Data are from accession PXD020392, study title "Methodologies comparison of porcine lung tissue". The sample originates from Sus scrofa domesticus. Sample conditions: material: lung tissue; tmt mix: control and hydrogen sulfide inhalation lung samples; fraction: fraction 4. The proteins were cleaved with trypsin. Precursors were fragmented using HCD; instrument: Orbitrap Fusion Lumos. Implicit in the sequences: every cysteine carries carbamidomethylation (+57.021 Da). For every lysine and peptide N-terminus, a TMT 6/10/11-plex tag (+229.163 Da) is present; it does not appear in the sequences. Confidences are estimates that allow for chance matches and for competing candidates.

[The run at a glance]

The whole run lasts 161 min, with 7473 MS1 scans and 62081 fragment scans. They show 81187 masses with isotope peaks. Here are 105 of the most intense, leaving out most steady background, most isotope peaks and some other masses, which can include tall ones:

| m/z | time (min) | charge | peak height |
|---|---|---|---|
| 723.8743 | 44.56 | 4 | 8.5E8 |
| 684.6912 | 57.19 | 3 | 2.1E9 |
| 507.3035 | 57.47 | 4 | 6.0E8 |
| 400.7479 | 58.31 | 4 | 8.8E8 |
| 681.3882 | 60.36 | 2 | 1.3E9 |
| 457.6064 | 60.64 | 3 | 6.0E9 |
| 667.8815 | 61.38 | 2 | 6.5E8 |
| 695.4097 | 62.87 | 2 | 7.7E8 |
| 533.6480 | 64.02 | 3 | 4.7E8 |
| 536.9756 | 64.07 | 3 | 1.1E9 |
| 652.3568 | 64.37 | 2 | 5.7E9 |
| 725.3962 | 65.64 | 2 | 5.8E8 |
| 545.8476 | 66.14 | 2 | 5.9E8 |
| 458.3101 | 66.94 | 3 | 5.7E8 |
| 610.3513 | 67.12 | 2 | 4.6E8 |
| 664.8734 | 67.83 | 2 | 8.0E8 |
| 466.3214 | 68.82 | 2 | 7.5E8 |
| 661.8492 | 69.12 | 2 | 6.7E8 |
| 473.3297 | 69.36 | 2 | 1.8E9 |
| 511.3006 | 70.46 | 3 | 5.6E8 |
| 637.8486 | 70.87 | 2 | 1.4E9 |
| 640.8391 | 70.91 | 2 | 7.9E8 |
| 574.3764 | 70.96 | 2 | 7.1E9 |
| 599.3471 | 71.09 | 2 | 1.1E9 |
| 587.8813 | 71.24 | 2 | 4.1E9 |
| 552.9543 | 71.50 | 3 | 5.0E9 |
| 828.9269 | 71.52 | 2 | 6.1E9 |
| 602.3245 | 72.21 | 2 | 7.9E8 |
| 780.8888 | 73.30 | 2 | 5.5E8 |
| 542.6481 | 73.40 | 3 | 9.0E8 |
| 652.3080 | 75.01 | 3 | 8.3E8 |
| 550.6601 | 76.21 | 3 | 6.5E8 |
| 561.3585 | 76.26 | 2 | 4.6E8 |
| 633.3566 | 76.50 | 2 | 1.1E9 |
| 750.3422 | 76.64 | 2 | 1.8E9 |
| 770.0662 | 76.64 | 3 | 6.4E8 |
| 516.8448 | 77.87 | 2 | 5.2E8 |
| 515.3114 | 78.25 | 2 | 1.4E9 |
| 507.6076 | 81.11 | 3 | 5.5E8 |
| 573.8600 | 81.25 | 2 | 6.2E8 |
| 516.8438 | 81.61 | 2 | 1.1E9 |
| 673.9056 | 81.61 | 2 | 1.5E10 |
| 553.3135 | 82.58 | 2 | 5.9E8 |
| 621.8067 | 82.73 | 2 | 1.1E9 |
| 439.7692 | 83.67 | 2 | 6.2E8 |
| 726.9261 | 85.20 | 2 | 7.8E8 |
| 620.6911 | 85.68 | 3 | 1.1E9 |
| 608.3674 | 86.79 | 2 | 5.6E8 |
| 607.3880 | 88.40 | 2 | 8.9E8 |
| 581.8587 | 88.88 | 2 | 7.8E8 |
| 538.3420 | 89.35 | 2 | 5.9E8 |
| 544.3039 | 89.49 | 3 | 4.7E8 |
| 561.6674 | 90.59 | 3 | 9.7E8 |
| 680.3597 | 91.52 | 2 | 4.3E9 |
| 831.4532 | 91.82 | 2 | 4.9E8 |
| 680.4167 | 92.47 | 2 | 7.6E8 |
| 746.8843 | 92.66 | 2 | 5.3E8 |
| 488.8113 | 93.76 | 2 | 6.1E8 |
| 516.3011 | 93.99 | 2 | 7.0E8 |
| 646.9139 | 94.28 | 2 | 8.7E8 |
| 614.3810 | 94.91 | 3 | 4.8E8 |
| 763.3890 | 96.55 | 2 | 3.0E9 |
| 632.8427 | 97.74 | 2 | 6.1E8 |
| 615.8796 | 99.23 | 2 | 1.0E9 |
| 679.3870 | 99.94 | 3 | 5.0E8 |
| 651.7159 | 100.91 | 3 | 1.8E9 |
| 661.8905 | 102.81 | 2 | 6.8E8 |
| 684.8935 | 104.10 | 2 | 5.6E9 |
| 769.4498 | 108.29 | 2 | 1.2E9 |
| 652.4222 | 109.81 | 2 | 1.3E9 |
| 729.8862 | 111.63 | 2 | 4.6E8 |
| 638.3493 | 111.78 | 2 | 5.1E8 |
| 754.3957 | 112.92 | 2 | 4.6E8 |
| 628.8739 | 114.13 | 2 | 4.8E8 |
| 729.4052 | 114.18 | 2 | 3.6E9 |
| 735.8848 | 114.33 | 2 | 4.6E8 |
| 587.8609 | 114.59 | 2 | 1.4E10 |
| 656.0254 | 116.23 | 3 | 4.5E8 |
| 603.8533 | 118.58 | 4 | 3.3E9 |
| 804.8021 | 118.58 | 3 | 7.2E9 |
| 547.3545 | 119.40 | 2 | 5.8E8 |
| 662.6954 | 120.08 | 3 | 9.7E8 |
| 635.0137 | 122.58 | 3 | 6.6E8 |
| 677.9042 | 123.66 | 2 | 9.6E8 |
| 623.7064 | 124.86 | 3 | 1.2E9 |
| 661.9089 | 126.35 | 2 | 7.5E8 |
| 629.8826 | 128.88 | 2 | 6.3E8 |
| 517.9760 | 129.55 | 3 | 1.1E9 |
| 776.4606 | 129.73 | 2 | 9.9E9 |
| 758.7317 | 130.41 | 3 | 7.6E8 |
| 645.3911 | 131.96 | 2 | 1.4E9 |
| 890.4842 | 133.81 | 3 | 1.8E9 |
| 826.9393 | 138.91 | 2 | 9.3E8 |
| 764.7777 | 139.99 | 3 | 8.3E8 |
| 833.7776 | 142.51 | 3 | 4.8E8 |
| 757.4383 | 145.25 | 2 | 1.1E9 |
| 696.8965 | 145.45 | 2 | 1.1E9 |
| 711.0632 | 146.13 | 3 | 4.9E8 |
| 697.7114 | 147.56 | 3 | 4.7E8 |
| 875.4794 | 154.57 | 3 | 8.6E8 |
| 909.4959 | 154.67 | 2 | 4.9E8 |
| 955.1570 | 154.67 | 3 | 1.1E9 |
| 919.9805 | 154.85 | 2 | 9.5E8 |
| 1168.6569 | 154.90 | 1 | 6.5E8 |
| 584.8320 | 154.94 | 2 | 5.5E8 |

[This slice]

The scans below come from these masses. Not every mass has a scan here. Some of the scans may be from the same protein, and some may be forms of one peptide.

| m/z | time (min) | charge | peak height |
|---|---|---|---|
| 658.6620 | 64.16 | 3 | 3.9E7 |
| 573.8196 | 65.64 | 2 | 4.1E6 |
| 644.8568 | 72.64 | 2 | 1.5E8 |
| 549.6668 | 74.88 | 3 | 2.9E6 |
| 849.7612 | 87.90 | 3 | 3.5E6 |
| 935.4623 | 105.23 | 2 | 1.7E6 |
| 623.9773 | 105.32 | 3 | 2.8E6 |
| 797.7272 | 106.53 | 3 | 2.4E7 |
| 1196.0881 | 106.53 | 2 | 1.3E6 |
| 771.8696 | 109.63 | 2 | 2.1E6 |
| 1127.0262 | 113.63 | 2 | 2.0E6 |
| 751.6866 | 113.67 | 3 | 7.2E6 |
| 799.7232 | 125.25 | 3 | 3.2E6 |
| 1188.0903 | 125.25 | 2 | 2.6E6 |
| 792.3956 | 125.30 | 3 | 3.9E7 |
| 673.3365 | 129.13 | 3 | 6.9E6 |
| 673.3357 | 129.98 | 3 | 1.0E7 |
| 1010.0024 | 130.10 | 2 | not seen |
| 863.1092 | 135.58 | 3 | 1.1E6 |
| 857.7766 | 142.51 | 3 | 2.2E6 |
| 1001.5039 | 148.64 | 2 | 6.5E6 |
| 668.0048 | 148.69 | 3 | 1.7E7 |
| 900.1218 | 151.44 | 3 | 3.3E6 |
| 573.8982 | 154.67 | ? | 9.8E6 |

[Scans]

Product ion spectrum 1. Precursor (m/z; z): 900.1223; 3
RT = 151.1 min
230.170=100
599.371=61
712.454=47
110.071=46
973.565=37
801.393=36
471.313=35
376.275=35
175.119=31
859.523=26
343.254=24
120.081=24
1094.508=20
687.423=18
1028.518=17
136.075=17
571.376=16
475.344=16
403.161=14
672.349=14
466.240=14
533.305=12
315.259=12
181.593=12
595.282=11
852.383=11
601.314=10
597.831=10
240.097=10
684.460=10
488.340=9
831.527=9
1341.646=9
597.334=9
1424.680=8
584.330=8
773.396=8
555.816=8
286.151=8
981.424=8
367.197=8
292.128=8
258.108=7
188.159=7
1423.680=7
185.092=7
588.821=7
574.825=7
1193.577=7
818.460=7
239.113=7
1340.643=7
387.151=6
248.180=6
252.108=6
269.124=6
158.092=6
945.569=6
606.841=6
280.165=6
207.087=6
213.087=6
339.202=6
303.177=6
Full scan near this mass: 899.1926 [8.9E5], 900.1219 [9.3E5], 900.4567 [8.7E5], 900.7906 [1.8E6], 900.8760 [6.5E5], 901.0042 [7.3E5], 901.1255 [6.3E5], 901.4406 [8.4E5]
Leading candidate: LQQLFNHTM(ox)FVLEQEEYQR
Match confidence: 0.99
Explained peaks:
110.07 imm H
120.08 imm F
136.08 imm Y
158.09 y1-NH3
175.12 y1
230.17 tag ion
239.11 HT internal
240.10 EQ-H2O internal
252.11 NH internal
258.11 EQ internal
286.15 y2-NH3
292.13 YQ internal
303.18 y2
315.26 a1
343.25 b1
387.15 EQE internal
466.24 y3
471.31 b2
555.82 b7++
571.38 a3
595.28 y4
597.33 b8-H2O++
597.83 b8-NH3++
599.37 b3
684.46 a4
712.45 b4
831.53 a5
852.38 y6
859.52 b5
945.57 a6
973.57 b6
981.42 y7
1094.51 y8
1193.58 y9
1340.64 y10
1341.65 y10 isotope
1423.68 y11-CH4SO
1424.68 y11-CH4SO isotope

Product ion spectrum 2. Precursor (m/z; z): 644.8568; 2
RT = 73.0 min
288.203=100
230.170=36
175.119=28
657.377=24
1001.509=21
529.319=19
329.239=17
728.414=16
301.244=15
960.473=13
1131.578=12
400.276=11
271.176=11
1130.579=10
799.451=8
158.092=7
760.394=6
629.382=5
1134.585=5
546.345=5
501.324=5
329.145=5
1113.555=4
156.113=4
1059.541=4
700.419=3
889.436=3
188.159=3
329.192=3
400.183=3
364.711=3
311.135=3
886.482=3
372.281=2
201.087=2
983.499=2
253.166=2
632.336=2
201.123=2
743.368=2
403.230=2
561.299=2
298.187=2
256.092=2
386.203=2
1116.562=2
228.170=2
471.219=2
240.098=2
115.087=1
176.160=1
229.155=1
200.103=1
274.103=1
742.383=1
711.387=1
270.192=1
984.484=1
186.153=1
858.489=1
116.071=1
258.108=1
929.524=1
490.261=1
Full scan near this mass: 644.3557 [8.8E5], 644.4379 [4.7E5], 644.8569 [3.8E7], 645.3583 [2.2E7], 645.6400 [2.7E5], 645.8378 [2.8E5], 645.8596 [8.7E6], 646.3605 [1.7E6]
Leading candidate: VAEQAASDLR
Match confidence: 0.99
Explained peaks:
158.09 y1-NH3
175.12 y1
200.10 QA internal
201.09 AE internal
230.17 tag ion
240.10 EQ-H2O internal
256.09 ASD-H2O internal
258.11 EQ internal
270.19 y2-H2O
271.18 y2-NH3
274.10 ASD internal
288.20 y2
301.24 a1
311.14 AEQ-H2O internal
329.15 AEQ internal
329.24 b1
372.28 a2
386.20 y3-NH3
400.18 AEQA internal
400.28 b2
403.23 y3
490.26 y4
501.32 a3
529.32 b3
561.30 y5
629.38 a4
632.34 y6
657.38 b4
700.42 a5
711.39 b5-NH3
728.41 b5
742.38 y7-H2O
743.37 y7-NH3
760.39 y7
799.45 b6
858.49 a7
886.48 b7
889.44 y8
960.47 y9
983.50 b8-H2O
984.48 b8-NH3
1001.51 b8

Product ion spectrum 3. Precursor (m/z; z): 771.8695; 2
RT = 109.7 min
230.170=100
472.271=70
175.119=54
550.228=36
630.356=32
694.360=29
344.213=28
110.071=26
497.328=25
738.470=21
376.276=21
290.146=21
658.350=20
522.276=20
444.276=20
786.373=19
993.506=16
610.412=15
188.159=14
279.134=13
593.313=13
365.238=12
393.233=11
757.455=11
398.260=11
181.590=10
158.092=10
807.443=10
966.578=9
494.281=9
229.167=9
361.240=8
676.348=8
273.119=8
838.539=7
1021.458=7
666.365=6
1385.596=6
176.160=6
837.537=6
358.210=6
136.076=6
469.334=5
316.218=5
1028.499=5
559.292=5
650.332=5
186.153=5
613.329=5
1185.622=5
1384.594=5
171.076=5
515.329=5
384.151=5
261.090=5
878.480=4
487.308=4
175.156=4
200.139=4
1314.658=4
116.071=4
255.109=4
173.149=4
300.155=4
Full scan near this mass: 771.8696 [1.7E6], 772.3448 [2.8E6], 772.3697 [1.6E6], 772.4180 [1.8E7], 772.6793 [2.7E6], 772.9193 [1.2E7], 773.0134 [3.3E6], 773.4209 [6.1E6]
Leading candidate: YEATIADMEDR
Match confidence: 0.99
Explained peaks:
136.08 imm Y
158.09 y1-NH3
175.12 y1
230.17 tag ion
273.12 y2-NH3
290.15 y2
300.16 IAD internal
365.24 a1
393.23 b1
494.28 a2
522.28 b2
550.23 y4
593.31 b3
666.37 a4
676.35 b4-H2O
694.36 b4
807.44 b5
878.48 b6
993.51 b7
1021.46 y9

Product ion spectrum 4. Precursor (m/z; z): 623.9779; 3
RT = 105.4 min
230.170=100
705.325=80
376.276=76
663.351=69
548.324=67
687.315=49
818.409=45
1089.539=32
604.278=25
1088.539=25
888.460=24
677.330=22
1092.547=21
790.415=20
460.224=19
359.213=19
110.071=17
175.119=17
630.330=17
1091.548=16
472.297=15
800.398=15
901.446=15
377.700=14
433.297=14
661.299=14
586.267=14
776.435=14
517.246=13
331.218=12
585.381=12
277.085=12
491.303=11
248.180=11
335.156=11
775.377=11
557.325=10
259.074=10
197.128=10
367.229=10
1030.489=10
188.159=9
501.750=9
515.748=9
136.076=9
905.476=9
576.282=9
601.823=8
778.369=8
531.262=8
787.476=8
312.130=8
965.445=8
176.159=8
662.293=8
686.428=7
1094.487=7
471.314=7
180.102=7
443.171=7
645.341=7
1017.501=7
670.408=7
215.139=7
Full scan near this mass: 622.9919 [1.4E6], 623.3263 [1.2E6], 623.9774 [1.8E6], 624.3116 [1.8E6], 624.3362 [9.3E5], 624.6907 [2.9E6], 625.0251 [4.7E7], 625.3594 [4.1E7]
Leading candidate: DDGSTLM(ox)EIDGDK
Match confidence: 0.99
Explained peaks:
197.13 TL-H2O internal
215.14 TL internal
230.17 tag ion
259.07 M(ox)E-H2O internal
277.09 M(ox)E internal
376.28 y1
460.22 b2
491.30 y2
517.25 b3
548.32 y3
576.28 a4
586.27 b4-H2O
604.28 b4
645.34 y4-H2O
663.35 y4
677.33 a5
687.32 b5-H2O
705.33 b5
776.44 y5
790.42 a6
800.40 b6-H2O
818.41 b6
888.46 y6-NH3
901.45 b7-CH4SO
905.48 y6
965.45 b7
1030.49 b8-CH4SO
1094.49 b8

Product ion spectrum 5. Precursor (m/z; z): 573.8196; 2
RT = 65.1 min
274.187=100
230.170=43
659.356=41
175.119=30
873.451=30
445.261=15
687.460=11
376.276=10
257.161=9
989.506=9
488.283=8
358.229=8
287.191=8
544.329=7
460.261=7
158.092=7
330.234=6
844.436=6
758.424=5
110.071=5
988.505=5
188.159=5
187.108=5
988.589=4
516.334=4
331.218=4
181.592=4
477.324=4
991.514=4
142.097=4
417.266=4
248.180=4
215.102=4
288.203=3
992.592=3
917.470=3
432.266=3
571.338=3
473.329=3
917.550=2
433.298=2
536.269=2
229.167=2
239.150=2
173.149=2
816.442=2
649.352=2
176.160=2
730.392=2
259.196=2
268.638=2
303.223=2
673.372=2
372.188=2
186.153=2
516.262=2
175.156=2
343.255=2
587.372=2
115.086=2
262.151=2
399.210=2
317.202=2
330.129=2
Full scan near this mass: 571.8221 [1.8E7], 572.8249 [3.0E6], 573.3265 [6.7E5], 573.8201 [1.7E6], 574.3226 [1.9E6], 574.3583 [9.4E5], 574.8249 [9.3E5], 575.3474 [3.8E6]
Leading candidate: GASVDVDVR
Match confidence: 0.99
Explained peaks:
158.09 y1-NH3
175.12 y1
187.11 SV internal
215.10 VD internal
230.17 tag ion
257.16 y2-NH3
259.20 a1
274.19 y2
287.19 b1
330.13 DVD internal
330.23 a2
358.23 b2
372.19 y3-NH3
417.27 a3
445.26 b3
488.28 y4
516.33 a4
544.33 b4
659.36 b5
758.42 b6
873.45 b7

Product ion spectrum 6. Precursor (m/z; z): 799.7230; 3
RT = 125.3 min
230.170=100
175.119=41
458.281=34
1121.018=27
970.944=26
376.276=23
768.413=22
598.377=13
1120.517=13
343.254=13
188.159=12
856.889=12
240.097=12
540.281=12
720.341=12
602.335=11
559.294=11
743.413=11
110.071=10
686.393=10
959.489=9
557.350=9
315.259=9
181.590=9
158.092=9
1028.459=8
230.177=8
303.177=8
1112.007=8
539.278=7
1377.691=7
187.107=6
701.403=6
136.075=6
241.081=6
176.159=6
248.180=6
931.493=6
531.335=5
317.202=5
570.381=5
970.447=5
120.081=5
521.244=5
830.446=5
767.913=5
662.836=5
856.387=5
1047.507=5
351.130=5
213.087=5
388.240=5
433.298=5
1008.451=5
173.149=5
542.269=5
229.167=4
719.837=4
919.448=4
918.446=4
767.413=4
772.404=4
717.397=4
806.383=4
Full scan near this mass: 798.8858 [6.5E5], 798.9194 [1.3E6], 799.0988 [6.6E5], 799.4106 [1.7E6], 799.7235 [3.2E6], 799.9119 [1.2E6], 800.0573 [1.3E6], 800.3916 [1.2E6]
Leading candidate: LDVEGSELQEQMVEQQQR + a sodium ion in place of a proton (+21.982 Da) (site open)
Match confidence: 0.90
Explained peaks:
158.09 y1-NH3
175.12 y1
230.17 tag ion
303.18 y2
315.26 a1
343.25 b1
458.28 b2
542.27 y4-NH3
557.35 b3
559.29 y4
686.39 b4
719.84 y11++
743.41 b5
830.45 b6
856.39 y14++
918.45 y7
919.45 y7 isotope
931.49 a7
959.49 b7
970.45 y16++

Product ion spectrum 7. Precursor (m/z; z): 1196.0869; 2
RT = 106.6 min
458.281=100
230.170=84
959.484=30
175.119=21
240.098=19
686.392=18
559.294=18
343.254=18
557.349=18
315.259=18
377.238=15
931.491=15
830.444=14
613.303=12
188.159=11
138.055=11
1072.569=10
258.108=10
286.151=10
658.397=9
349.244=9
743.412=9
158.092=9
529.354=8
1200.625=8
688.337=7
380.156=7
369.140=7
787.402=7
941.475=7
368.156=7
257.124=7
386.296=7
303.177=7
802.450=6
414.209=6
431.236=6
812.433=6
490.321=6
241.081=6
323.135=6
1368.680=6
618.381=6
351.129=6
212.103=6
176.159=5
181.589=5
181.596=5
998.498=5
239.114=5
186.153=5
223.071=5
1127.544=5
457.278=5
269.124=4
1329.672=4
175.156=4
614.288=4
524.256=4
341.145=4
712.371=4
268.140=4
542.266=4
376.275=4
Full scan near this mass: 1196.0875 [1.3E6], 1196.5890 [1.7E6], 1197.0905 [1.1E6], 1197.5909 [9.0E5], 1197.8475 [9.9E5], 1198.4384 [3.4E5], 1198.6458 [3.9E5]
Compared with scan 6, this peptide measures about 5.99 Da lighter. Shared peaks include that scan's b3, b4, b5, b6, b7, y1, y2 and y4.
Leading candidate: LDVEGSELQEQM(ox)VEQQQR
Match confidence: 0.99
Explained peaks:
158.09 y1-NH3
175.12 y1
230.17 tag ion
240.10 QE-H2O internal
257.12 QQ internal
258.11 QE internal
286.15 y2-NH3
303.18 y2
315.26 a1
343.25 b1
414.21 y3-NH3
431.24 y3
458.28 b2
529.35 a3
542.27 y4-NH3
557.35 b3
559.29 y4
658.40 a4
686.39 b4
688.34 y5
743.41 b5
787.40 y6
802.45 a6
812.43 b6-H2O
830.44 b6
931.49 a7
941.48 b7-H2O
959.48 b7
998.50 y8-CH4SO
1072.57 b8
1127.54 y9-CH4SO
1200.63 b9
1329.67 b10
1368.68 y11-CH4SO

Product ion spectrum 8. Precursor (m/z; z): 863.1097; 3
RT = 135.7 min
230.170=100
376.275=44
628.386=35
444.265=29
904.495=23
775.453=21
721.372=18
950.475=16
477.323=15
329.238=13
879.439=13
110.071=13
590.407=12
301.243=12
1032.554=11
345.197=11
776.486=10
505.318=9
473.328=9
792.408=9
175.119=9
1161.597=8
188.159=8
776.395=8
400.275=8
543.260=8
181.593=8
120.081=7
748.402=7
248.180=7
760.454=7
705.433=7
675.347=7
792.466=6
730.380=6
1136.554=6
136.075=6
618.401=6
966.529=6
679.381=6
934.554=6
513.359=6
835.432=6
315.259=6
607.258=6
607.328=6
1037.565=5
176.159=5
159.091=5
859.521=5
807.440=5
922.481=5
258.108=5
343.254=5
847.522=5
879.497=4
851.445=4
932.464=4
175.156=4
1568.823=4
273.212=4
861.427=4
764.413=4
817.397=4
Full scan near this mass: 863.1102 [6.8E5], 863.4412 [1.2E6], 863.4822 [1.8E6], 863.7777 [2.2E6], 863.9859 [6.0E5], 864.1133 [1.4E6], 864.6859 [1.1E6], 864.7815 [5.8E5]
Leading candidate: N(deam)M(ox)DPLNDNVASLLHQSTDK
Match confidence: 0.65
Competing matches: something unlisted, 0.35
Explained peaks:
110.07 imm H
230.17 tag ion
345.20 b1
376.28 y1
543.26 b3-CH4SO
607.26 b3
679.38 y4
807.44 y5
817.40 b5

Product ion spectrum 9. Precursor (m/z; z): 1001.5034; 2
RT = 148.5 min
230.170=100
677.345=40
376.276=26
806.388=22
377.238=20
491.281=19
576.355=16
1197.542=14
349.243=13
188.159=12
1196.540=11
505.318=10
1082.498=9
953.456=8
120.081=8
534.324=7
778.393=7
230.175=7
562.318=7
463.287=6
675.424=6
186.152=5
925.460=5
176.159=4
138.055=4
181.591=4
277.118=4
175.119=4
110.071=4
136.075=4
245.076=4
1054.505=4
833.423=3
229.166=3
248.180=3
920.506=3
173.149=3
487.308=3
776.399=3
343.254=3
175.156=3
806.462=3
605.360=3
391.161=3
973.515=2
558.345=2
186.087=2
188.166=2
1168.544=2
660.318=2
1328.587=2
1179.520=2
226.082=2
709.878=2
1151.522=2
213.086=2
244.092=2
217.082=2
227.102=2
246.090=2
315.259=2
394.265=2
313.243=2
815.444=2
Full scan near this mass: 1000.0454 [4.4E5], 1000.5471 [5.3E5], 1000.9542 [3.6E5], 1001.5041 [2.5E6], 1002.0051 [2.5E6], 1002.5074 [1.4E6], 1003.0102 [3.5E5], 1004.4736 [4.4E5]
Leading candidate: FNADEFENMVAEK
Match confidence: 0.99
Explained peaks:
120.08 imm F
186.09 NA internal
217.08 DE-CO internal
226.08 EN-H2O internal
230.17 tag ion
244.09 EN internal
245.08 DE internal
246.09 NM internal
277.12 EF internal
349.24 a1
376.28 y1
377.24 b1
391.16 FEN internal
463.29 a2
487.31 y2-H2O
491.28 b2
505.32 y2
534.32 a3
558.35 y3-H2O
562.32 b3
576.36 y3
660.32 b4-NH3
675.42 y4
677.35 b4
778.39 a5
806.39 b5
806.46 y5
920.51 y6
925.46 a6
953.46 b6
1054.51 a7
1082.50 b7
1168.54 a8
1179.52 b8-NH3
1196.54 b8
1197.54 b8 isotope

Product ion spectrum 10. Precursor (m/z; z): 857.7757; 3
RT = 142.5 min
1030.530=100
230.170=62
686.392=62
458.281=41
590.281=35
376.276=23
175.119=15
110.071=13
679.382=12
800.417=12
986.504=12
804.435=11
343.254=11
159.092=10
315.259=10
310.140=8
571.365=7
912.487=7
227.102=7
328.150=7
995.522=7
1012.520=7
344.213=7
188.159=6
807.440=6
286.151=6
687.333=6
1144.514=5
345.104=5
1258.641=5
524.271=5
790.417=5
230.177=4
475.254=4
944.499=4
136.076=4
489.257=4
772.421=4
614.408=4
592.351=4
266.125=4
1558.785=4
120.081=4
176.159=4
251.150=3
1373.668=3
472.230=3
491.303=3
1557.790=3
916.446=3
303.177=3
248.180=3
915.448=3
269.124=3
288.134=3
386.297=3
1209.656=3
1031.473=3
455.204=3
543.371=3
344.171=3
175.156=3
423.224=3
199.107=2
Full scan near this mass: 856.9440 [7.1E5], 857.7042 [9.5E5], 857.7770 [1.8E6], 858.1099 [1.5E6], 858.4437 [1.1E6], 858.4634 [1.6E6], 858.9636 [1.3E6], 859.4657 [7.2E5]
Leading candidate: NMDPLN(deam)DNVASLLHQSTDK
Match confidence: 0.75
Competing matches: NMDPLNDN(deam)VASLLHQSTDK, 0.15
Explained peaks (first sequence):
110.07 imm H
230.17 tag ion
344.21 b1
345.10 N(deam)DN internal
376.28 y1
475.25 b2
491.30 y2
590.28 b3
592.35 y3
679.38 y4
687.33 b4
772.42 a5
790.42 y5-NH3
800.42 b5
807.44 y5
915.45 b6
916.45 b6 isotope
944.50 y6
1144.51 b8

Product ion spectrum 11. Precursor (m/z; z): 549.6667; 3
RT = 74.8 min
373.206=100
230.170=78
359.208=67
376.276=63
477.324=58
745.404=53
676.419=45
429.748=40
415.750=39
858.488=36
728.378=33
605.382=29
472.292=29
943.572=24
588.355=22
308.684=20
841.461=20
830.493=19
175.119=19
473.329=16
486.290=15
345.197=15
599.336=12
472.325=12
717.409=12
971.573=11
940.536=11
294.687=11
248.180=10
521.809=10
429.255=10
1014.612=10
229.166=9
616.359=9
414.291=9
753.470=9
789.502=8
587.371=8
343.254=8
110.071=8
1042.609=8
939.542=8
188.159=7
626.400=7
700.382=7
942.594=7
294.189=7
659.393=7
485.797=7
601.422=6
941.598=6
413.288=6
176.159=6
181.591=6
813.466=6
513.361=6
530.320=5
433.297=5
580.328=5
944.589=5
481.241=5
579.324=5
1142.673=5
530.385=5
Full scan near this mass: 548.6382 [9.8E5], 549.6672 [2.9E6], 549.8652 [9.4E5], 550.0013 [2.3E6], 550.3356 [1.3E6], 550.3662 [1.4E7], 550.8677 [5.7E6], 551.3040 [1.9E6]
Leading candidate: RTEELIAQTK
Match confidence: 0.99
Explained peaks:
230.17 tag ion
294.19 y3-H2O++
308.68 b3++
373.21 b4++
376.28 y1
429.75 b5++
477.32 y2
486.29 b6++
521.81 b7++
587.37 y3-H2O
599.34 b3-NH3
605.38 y3
616.36 b3
659.39 y4-NH3
676.42 y4
717.41 a4
728.38 b4-NH3
745.40 b4
789.50 y5
830.49 a5
841.46 b5-NH3
858.49 b5
943.57 a6
971.57 b6
1014.61 y7-NH3
1042.61 b7

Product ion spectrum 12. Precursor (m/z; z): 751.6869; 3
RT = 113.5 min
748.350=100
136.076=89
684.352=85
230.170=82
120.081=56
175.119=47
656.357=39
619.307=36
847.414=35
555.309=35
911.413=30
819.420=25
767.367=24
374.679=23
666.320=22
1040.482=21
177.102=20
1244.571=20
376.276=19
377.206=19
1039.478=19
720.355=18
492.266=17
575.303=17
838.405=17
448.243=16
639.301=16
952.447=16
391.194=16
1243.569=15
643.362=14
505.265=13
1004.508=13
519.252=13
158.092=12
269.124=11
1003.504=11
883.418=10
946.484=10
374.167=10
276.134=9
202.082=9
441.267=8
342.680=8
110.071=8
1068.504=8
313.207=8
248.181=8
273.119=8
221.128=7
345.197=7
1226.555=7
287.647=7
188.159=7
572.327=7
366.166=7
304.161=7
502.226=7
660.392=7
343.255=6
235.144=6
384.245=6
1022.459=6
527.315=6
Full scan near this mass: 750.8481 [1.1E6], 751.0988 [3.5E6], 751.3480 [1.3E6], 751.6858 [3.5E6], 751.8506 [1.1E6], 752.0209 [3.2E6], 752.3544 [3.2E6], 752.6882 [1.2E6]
Leading candidate: M(ox)AGNEYVGFSNATFQSER
Match confidence: 0.99
Explained peaks:
120.08 imm F
136.08 imm Y
158.09 y1-NH3
175.12 y1
202.08 SN internal
230.17 tag ion
273.12 SNA internal
276.13 FQ internal
304.16 y2
374.17 y3-NH3
377.21 b1
384.25 b2-CH4SO
391.19 y3
441.27 b3-CH4SO
448.24 b2
502.23 y4-NH3
505.27 b3
519.25 y4
555.31 b4-CH4SO
619.31 b4
666.32 y5
684.35 b5-CH4SO
720.36 a5
748.35 b5
767.37 y6
838.41 y7
847.41 b6-CH4SO
883.42 a6
911.41 b6
946.48 b7-CH4SO
952.45 y8
1003.50 b8-CH4SO
1004.51 b8-CH4SO isotope
1022.46 y9-NH3
1039.48 y9
1040.48 y9 isotope
1243.57 y11
1244.57 y11 isotope

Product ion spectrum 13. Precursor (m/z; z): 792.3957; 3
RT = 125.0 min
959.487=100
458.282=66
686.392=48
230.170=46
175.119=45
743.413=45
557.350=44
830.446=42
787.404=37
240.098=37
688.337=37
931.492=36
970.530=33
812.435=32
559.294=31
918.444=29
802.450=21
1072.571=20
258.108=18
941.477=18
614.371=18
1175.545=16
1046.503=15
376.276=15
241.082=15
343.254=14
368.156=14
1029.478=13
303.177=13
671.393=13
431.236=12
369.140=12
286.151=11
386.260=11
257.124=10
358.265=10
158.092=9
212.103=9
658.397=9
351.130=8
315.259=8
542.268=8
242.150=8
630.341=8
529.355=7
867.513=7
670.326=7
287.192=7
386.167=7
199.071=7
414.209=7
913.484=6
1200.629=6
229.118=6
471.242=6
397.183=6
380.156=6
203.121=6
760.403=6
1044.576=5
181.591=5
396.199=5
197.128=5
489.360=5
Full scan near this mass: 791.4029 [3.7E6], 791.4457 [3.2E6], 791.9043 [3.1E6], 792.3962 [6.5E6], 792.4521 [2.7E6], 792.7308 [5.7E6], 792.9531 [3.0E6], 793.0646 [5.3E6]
Compared with scan 7, this peptide measures about 15.99 Da lighter. Recurring here: that scan's b8, b9, y1, y2, y3, y4, y5 and y6.
Leading candidate: LDVEGSELQEQMVEQQQR
Match confidence: 0.99
Explained peaks:
158.09 y1-NH3
175.12 y1
229.12 VE internal
230.17 tag ion
240.10 QE-H2O internal
242.15 LQ internal
257.12 QQ internal
258.11 QE internal
286.15 y2-NH3
303.18 y2
315.26 a1
343.25 b1
368.16 QEQ-H2O internal
386.17 QEQ internal
414.21 y3-NH3
431.24 y3
458.28 b2
529.36 a3
542.27 y4-NH3
557.35 b3
559.29 y4
658.40 a4
670.33 y5-H2O
686.39 b4
688.34 y5
743.41 b5
787.40 y6
802.45 a6
812.44 b6-H2O
830.45 b6
918.44 y7
931.49 a7
941.48 b7-H2O
959.49 b7
1029.48 y8-NH3
1044.58 a8
1046.50 y8
1072.57 b8
1175.55 y9
1200.63 b9
Likely co-fragmented peptide: GVLDGPVLSNIDR/2 at m/z 792.45, with b2 386.26, b4 614.37, b5 671.39, b7 867.51, y9 970.53

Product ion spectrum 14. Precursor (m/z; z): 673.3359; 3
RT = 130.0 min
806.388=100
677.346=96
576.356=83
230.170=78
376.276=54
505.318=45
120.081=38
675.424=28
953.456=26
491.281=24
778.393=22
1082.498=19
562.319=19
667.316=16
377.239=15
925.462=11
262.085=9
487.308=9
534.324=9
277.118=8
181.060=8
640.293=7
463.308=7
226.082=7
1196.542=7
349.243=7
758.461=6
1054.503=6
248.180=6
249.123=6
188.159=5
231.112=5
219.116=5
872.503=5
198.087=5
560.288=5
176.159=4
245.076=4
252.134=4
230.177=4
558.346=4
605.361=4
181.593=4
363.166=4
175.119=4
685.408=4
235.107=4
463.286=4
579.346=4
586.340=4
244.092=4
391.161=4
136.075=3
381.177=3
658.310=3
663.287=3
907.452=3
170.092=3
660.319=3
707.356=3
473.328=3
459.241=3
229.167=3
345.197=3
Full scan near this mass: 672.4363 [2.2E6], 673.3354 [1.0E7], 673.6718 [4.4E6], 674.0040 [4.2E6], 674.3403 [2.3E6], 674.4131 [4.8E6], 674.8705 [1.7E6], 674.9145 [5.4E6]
Against scan 9, the neutral mass is about 15.99 Da heavier. The peaks in common include scan 9's b5, b6, b7, b8, y1, y2, y3 and y4.
Leading candidate: FNADEFENM(ox)VAEK
Match confidence: 0.99
Explained peaks:
120.08 imm F
226.08 EN-H2O internal
230.17 tag ion
244.09 EN internal
245.08 DE internal
249.12 EF-CO internal
262.09 NM(ox) internal
277.12 EF internal
349.24 a1
376.28 y1
377.24 b1
391.16 FEN internal
463.29 a2
487.31 y2-H2O
491.28 b2
505.32 y2
534.32 a3
558.35 y3-H2O
562.32 b3
576.36 y3
660.32 b4-NH3
675.42 y4
677.35 b4
758.46 y5-CH4SO
778.39 a5
806.39 b5
872.50 y6-CH4SO
925.46 a6
953.46 b6
1054.50 a7
1082.50 b7
1196.54 b8

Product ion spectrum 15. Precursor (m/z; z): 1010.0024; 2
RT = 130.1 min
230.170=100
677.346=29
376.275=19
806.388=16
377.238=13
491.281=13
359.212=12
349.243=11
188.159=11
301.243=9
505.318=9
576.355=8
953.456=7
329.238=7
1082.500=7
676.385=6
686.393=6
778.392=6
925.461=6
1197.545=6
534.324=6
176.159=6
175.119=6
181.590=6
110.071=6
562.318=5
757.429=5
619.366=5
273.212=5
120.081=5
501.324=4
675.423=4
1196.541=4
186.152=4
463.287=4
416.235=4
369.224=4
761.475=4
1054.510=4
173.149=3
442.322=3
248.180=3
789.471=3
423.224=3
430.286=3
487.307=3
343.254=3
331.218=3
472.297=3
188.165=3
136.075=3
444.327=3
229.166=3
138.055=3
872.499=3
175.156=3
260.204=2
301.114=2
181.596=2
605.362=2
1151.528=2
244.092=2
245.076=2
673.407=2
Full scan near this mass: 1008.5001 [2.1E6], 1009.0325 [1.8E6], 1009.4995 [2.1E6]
Leading candidate: FNADEFENM(ox)VAEK picked at isotope +1
Match confidence: 0.99
Explained peaks:
120.08 imm F
230.17 tag ion
301.11 NAD internal
349.24 a1
376.28 y1
377.24 b1
463.29 a2
487.31 y2-H2O
491.28 b2
505.32 y2
534.32 a3
562.32 b3
576.36 y3
675.42 y4
677.35 b4
778.39 a5
806.39 b5
872.50 y6-CH4SO
925.46 a6
953.46 b6
1054.51 a7
1082.50 b7
1196.54 b8
1197.55 b8 isotope

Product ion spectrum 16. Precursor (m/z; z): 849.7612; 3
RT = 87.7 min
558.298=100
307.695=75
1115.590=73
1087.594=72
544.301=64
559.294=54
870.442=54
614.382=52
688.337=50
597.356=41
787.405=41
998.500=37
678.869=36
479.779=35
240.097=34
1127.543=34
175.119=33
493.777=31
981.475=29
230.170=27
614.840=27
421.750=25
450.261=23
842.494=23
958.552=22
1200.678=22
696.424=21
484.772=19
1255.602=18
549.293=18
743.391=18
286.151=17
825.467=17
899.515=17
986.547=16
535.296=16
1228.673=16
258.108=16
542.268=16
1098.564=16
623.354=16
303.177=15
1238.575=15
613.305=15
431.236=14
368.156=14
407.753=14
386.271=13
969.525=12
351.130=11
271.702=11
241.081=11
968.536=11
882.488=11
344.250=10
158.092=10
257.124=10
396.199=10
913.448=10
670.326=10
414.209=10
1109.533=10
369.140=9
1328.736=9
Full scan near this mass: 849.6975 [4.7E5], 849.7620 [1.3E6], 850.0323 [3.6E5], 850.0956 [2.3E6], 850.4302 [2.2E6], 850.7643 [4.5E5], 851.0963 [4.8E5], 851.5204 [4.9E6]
Compared with scan 7, this peptide measures about 156.10 Da heavier. Recurring here: that scan's y1, y2, y3, y4, y5 and y6. Moved by the same mass: scan 7's b2 to 614.38 (b3 here), b4 to 842.49 (b5 here), b5 to 899.52 (b6 here), b6 to 986.55 (b7 here), b7 to 1115.59 (b8 here).
Leading candidate: RLDVEGSELQEQM(ox)VEQQQR
Match confidence: 0.99
Explained peaks:
158.09 y1-NH3
175.12 y1
230.17 tag ion
240.10 QE-H2O internal
257.12 QQ internal
258.11 QE internal
286.15 y2-NH3
303.18 y2
307.70 b3++
386.27 b1
414.21 y3-NH3
421.75 b5++
431.24 y3
450.26 b6++
484.77 b7-H2O++
493.78 b7++
542.27 y4-NH3
549.29 b8-H2O++
558.30 b8++
559.29 y4
597.36 b3-NH3
614.38 b3
614.84 b9++
670.33 y5-H2O
678.87 b10++
688.34 y5
696.42 b4-NH3
743.39 b11++
787.41 y6
825.47 b5-NH3
842.49 b5
870.44 y7-CH4SO
882.49 b6-NH3
899.52 b6
958.55 a7
968.54 b7-H2O
969.53 b7-NH3
986.55 b7
998.50 y8-CH4SO
1087.59 a8
1098.56 b8-NH3
1115.59 b8
1127.54 y9-CH4SO
1200.68 a9
1228.67 b9
1255.60 y10-CH4SO

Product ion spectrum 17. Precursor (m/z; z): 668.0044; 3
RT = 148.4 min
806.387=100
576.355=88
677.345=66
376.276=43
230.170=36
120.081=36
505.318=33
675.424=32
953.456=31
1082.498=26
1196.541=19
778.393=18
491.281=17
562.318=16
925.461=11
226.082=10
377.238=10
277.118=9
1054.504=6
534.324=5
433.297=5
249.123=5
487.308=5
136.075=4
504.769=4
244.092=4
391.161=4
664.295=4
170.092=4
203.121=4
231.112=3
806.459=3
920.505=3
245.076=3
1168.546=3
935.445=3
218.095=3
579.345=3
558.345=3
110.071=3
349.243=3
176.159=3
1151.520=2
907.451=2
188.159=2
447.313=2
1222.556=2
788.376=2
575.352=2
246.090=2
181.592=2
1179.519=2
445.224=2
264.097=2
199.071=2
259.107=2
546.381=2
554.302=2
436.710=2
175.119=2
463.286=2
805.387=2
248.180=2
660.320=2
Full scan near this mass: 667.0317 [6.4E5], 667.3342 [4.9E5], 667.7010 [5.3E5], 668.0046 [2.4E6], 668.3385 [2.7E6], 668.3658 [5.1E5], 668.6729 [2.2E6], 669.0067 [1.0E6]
The same neutral mass as scan 9, at another charge and at about the same time. Recurring here: scan 9's b7, b8, y1, y2, y3, y4, y5 and y6.
Leading candidate: FNADEFENMVAEK
Match confidence: 0.99
Explained peaks:
120.08 imm F
218.10 NM-CO internal
226.08 EN-H2O internal
230.17 tag ion
244.09 EN internal
245.08 DE internal
246.09 NM internal
249.12 EF-CO internal
259.11 EF-H2O internal
277.12 EF internal
349.24 a1
376.28 y1
377.24 b1
391.16 FEN internal
463.29 a2
487.31 y2-H2O
491.28 b2
505.32 y2
534.32 a3
558.35 y3-H2O
562.32 b3
576.36 y3
660.32 b4-NH3
675.42 y4
677.35 b4
778.39 a5
788.38 b5-H2O
806.39 b5
806.46 y5
920.51 y6
925.46 a6
935.45 b6-H2O
953.46 b6
1054.50 a7
1082.50 b7
1168.55 a8
1179.52 b8-NH3
1196.54 b8

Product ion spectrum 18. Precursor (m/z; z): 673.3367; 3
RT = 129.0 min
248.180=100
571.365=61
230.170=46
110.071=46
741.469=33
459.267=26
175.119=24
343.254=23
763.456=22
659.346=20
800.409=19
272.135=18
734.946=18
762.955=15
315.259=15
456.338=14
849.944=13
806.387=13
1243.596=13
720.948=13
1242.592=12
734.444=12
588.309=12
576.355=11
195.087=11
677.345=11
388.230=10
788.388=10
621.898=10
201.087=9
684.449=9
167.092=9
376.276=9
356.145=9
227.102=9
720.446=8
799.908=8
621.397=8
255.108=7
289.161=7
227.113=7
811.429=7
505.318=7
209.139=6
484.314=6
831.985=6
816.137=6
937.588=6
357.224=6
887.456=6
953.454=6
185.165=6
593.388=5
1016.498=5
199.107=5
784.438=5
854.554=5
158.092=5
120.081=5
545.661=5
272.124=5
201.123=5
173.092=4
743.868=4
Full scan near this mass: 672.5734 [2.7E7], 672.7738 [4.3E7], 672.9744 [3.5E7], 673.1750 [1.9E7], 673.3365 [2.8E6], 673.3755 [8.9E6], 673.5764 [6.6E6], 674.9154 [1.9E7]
Same precursor as scan 14. Shared peaks include that scan's b4, b5, b6, y1, y2 and y3.
Leading candidate: FNADEFENM(ox)VAEK
Match confidence: 0.90
Explained peaks:
120.08 imm F
230.17 tag ion
376.28 y1
505.32 y2
576.36 y3
677.35 b4
806.39 b5
953.45 b6

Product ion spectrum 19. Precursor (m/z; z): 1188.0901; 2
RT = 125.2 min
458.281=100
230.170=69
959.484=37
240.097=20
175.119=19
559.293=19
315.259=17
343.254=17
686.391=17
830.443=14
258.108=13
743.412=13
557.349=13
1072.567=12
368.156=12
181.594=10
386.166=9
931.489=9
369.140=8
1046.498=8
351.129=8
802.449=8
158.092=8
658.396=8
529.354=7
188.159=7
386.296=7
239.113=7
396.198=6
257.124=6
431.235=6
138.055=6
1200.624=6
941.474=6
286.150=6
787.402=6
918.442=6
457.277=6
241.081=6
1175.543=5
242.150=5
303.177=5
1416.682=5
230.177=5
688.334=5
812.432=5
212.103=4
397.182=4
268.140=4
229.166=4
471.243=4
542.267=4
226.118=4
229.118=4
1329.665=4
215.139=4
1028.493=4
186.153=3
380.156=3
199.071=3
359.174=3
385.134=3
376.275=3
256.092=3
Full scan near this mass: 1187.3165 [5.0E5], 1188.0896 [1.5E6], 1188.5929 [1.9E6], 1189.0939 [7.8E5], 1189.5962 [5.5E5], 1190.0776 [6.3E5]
The same neutral mass as scan 13, at another charge and at about the same time. The peaks in common include scan 13's y2, y3, y4, y5, y6, y7, y8 and y9.
Leading candidate: LDVEGSELQEQMVEQQQR
Match confidence: 0.99
Explained peaks:
158.09 y1-NH3
175.12 y1
229.12 VE internal
230.17 tag ion
240.10 QE-H2O internal
242.15 LQ internal
257.12 QQ internal
258.11 QE internal
286.15 y2-NH3
303.18 y2
315.26 a1
343.25 b1
359.17 QMV internal
368.16 QEQ-H2O internal
386.17 QEQ internal
431.24 y3
458.28 b2
529.35 a3
542.27 y4-NH3
557.35 b3
559.29 y4
658.40 a4
686.39 b4
688.33 y5
743.41 b5
787.40 y6
802.45 a6
812.43 b6-H2O
830.44 b6
918.44 y7
931.49 a7
941.47 b7-H2O
959.48 b7
1028.49 y8-H2O
1046.50 y8
1072.57 b8
1175.54 y9
1200.62 b9
1329.67 b10
1416.68 y11

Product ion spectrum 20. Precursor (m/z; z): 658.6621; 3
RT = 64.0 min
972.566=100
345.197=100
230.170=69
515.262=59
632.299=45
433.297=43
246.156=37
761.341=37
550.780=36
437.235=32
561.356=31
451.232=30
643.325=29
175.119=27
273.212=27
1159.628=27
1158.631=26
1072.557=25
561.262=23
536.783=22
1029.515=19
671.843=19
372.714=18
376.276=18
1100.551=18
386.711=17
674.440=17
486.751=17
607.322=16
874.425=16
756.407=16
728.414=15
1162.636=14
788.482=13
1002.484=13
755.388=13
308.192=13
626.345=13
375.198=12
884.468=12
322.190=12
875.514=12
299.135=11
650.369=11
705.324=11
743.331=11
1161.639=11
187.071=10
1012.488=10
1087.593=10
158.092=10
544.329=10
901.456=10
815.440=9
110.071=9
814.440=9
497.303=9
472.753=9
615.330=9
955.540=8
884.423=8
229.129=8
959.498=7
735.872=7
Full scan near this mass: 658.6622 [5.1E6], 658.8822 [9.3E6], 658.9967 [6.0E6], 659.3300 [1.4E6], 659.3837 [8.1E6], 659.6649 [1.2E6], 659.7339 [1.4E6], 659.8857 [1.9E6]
Leading candidate: RQEEEAGALEAGEEAR
Match confidence: 0.99
Explained peaks:
158.09 y1-NH3
175.12 y1
187.07 GE internal
229.13 y2-NH3
230.17 tag ion
246.16 y2
322.19 b3++
375.20 y3
386.71 b4++
451.23 b5++
486.75 b6++
497.30 b2-NH3
515.26 b7++
550.78 b8++
561.26 y5
607.32 b9++
626.35 b3-NH3
632.30 y6
671.84 b10++
735.87 b12++
743.33 y7-H2O
755.39 b4-NH3
761.34 y7
874.43 y8
884.42 b5-NH3
901.46 b5
1002.48 y10
1012.49 b7-NH3
1029.52 b7
1072.56 a8
1100.55 b8
Likely co-fragmented peptide: DPSNLQGK/2 at m/z 658.88, with y1 376.28, y2 433.30, y3 561.36, b4 643.33, y4 674.44, b5 756.41, y5 788.48, y6 875.51, b6 884.47, y7 972.57

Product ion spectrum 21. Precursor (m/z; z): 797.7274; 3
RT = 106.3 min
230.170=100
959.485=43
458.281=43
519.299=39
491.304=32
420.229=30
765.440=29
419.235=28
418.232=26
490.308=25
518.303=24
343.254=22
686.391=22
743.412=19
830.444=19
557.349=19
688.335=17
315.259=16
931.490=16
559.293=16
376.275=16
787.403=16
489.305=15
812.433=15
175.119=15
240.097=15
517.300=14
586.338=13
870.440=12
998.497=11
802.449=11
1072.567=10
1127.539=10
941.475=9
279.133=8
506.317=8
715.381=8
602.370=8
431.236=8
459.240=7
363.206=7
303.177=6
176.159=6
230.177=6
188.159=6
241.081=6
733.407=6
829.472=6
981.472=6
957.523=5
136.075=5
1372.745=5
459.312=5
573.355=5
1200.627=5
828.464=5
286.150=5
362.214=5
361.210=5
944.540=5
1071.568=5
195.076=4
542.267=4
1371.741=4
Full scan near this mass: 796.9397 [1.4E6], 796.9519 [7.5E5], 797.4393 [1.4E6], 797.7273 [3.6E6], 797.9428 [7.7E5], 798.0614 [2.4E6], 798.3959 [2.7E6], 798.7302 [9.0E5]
The same neutral mass as scan 7, in a different charge state and at about the same time. Shared peaks include that scan's b8, b9, y1, y2, y3, y4, y5 and y6.
Leading candidate: LDVEGSELQEQM(ox)VEQQQR
Match confidence: 0.99
Explained peaks:
175.12 y1
230.17 tag ion
286.15 y2-NH3
303.18 y2
315.26 a1
343.25 b1
431.24 y3
458.28 b2
542.27 y4-NH3
557.35 b3
559.29 y4
686.39 b4
688.34 y5
743.41 b5
787.40 y6
802.45 a6
812.43 b6-H2O
830.44 b6
870.44 y7-CH4SO
931.49 a7
941.48 b7-H2O
959.49 b7
998.50 y8-CH4SO
1072.57 b8
1127.54 y9-CH4SO
1200.63 b9

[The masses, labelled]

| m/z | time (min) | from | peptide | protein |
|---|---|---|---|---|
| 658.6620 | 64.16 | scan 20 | RQEEEAGALEAGEEAR | Myosin-9 (A0A480TAH1) |
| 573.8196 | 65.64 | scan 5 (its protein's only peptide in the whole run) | GASVDVDVR | MRPL23 (rests on one peptide) |
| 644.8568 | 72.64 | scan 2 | VAEQAASDLR | Myosin-9 (A0A480TAH1) |
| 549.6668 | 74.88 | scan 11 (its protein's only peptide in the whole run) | RTEELIAQTK | NLN (rests on one peptide) |
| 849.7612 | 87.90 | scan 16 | RLDVEGSELQEQM(ox)VEQQQR | Myosin-9 (A0A480TAH1) |
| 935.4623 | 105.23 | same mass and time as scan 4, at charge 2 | DDGSTLM(ox)EIDGDK | ACTL6A |
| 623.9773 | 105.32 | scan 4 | DDGSTLM(ox)EIDGDK | ACTL6A |
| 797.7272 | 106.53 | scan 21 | LDVEGSELQEQM(ox)VEQQQR | Myosin-9 (A0A480TAH1) |
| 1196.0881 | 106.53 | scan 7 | LDVEGSELQEQM(ox)VEQQQR | Myosin-9 (A0A480TAH1) |
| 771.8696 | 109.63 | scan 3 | YEATIADMEDR | Myosin-9 (A0A480TAH1) |
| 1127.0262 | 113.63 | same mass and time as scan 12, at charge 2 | M(ox)AGNEYVGFSNATFQSER | GLS |
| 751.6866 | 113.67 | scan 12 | M(ox)AGNEYVGFSNATFQSER | GLS |
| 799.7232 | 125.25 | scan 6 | LDVEGSELQEQMVEQQQR, carrying a sodium ion in place of a proton (+21.982 Da) at an undetermined site | Myosin-9 (A0A480TAH1) |
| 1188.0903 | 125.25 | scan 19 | LDVEGSELQEQMVEQQQR | Myosin-9 (A0A480TAH1) |
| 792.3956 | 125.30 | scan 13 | LDVEGSELQEQMVEQQQR | Myosin-9 (A0A480TAH1) |
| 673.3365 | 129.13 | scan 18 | FNADEFENM(ox)VAEK | RPL10 |
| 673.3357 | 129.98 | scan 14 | FNADEFENM(ox)VAEK | RPL10 |
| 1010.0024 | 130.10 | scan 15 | FNADEFENM(ox)VAEK picked at isotope +1 | RPL10 |
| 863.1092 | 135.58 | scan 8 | N(deam)M(ox)DPLNDNVASLLHQSTDK (uncertain) | a variant or close relative of Myosin-9 (A0A480TAH1), if the peptide is right |
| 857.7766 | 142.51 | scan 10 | NMDPLN(deam)DNVASLLHQSTDK (uncertain) | a variant or close relative of Myosin-9 (A0A480TAH1) |
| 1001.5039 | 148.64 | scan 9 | FNADEFENMVAEK | RPL10 |
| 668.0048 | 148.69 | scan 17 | FNADEFENMVAEK | RPL10 |
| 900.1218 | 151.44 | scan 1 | LQQLFNHTM(ox)FVLEQEEYQR | a variant or close relative of Myosin-9 (A0A480TAH1) |
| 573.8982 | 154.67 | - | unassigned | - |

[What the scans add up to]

- Scans 1, 2, 3, 6, 7, 10, 13, 16, 19, 20 and 21: 7 peptides of Myosin-9 (A0A480TAH1) or of its close relatives. Scan 8 may belong here too.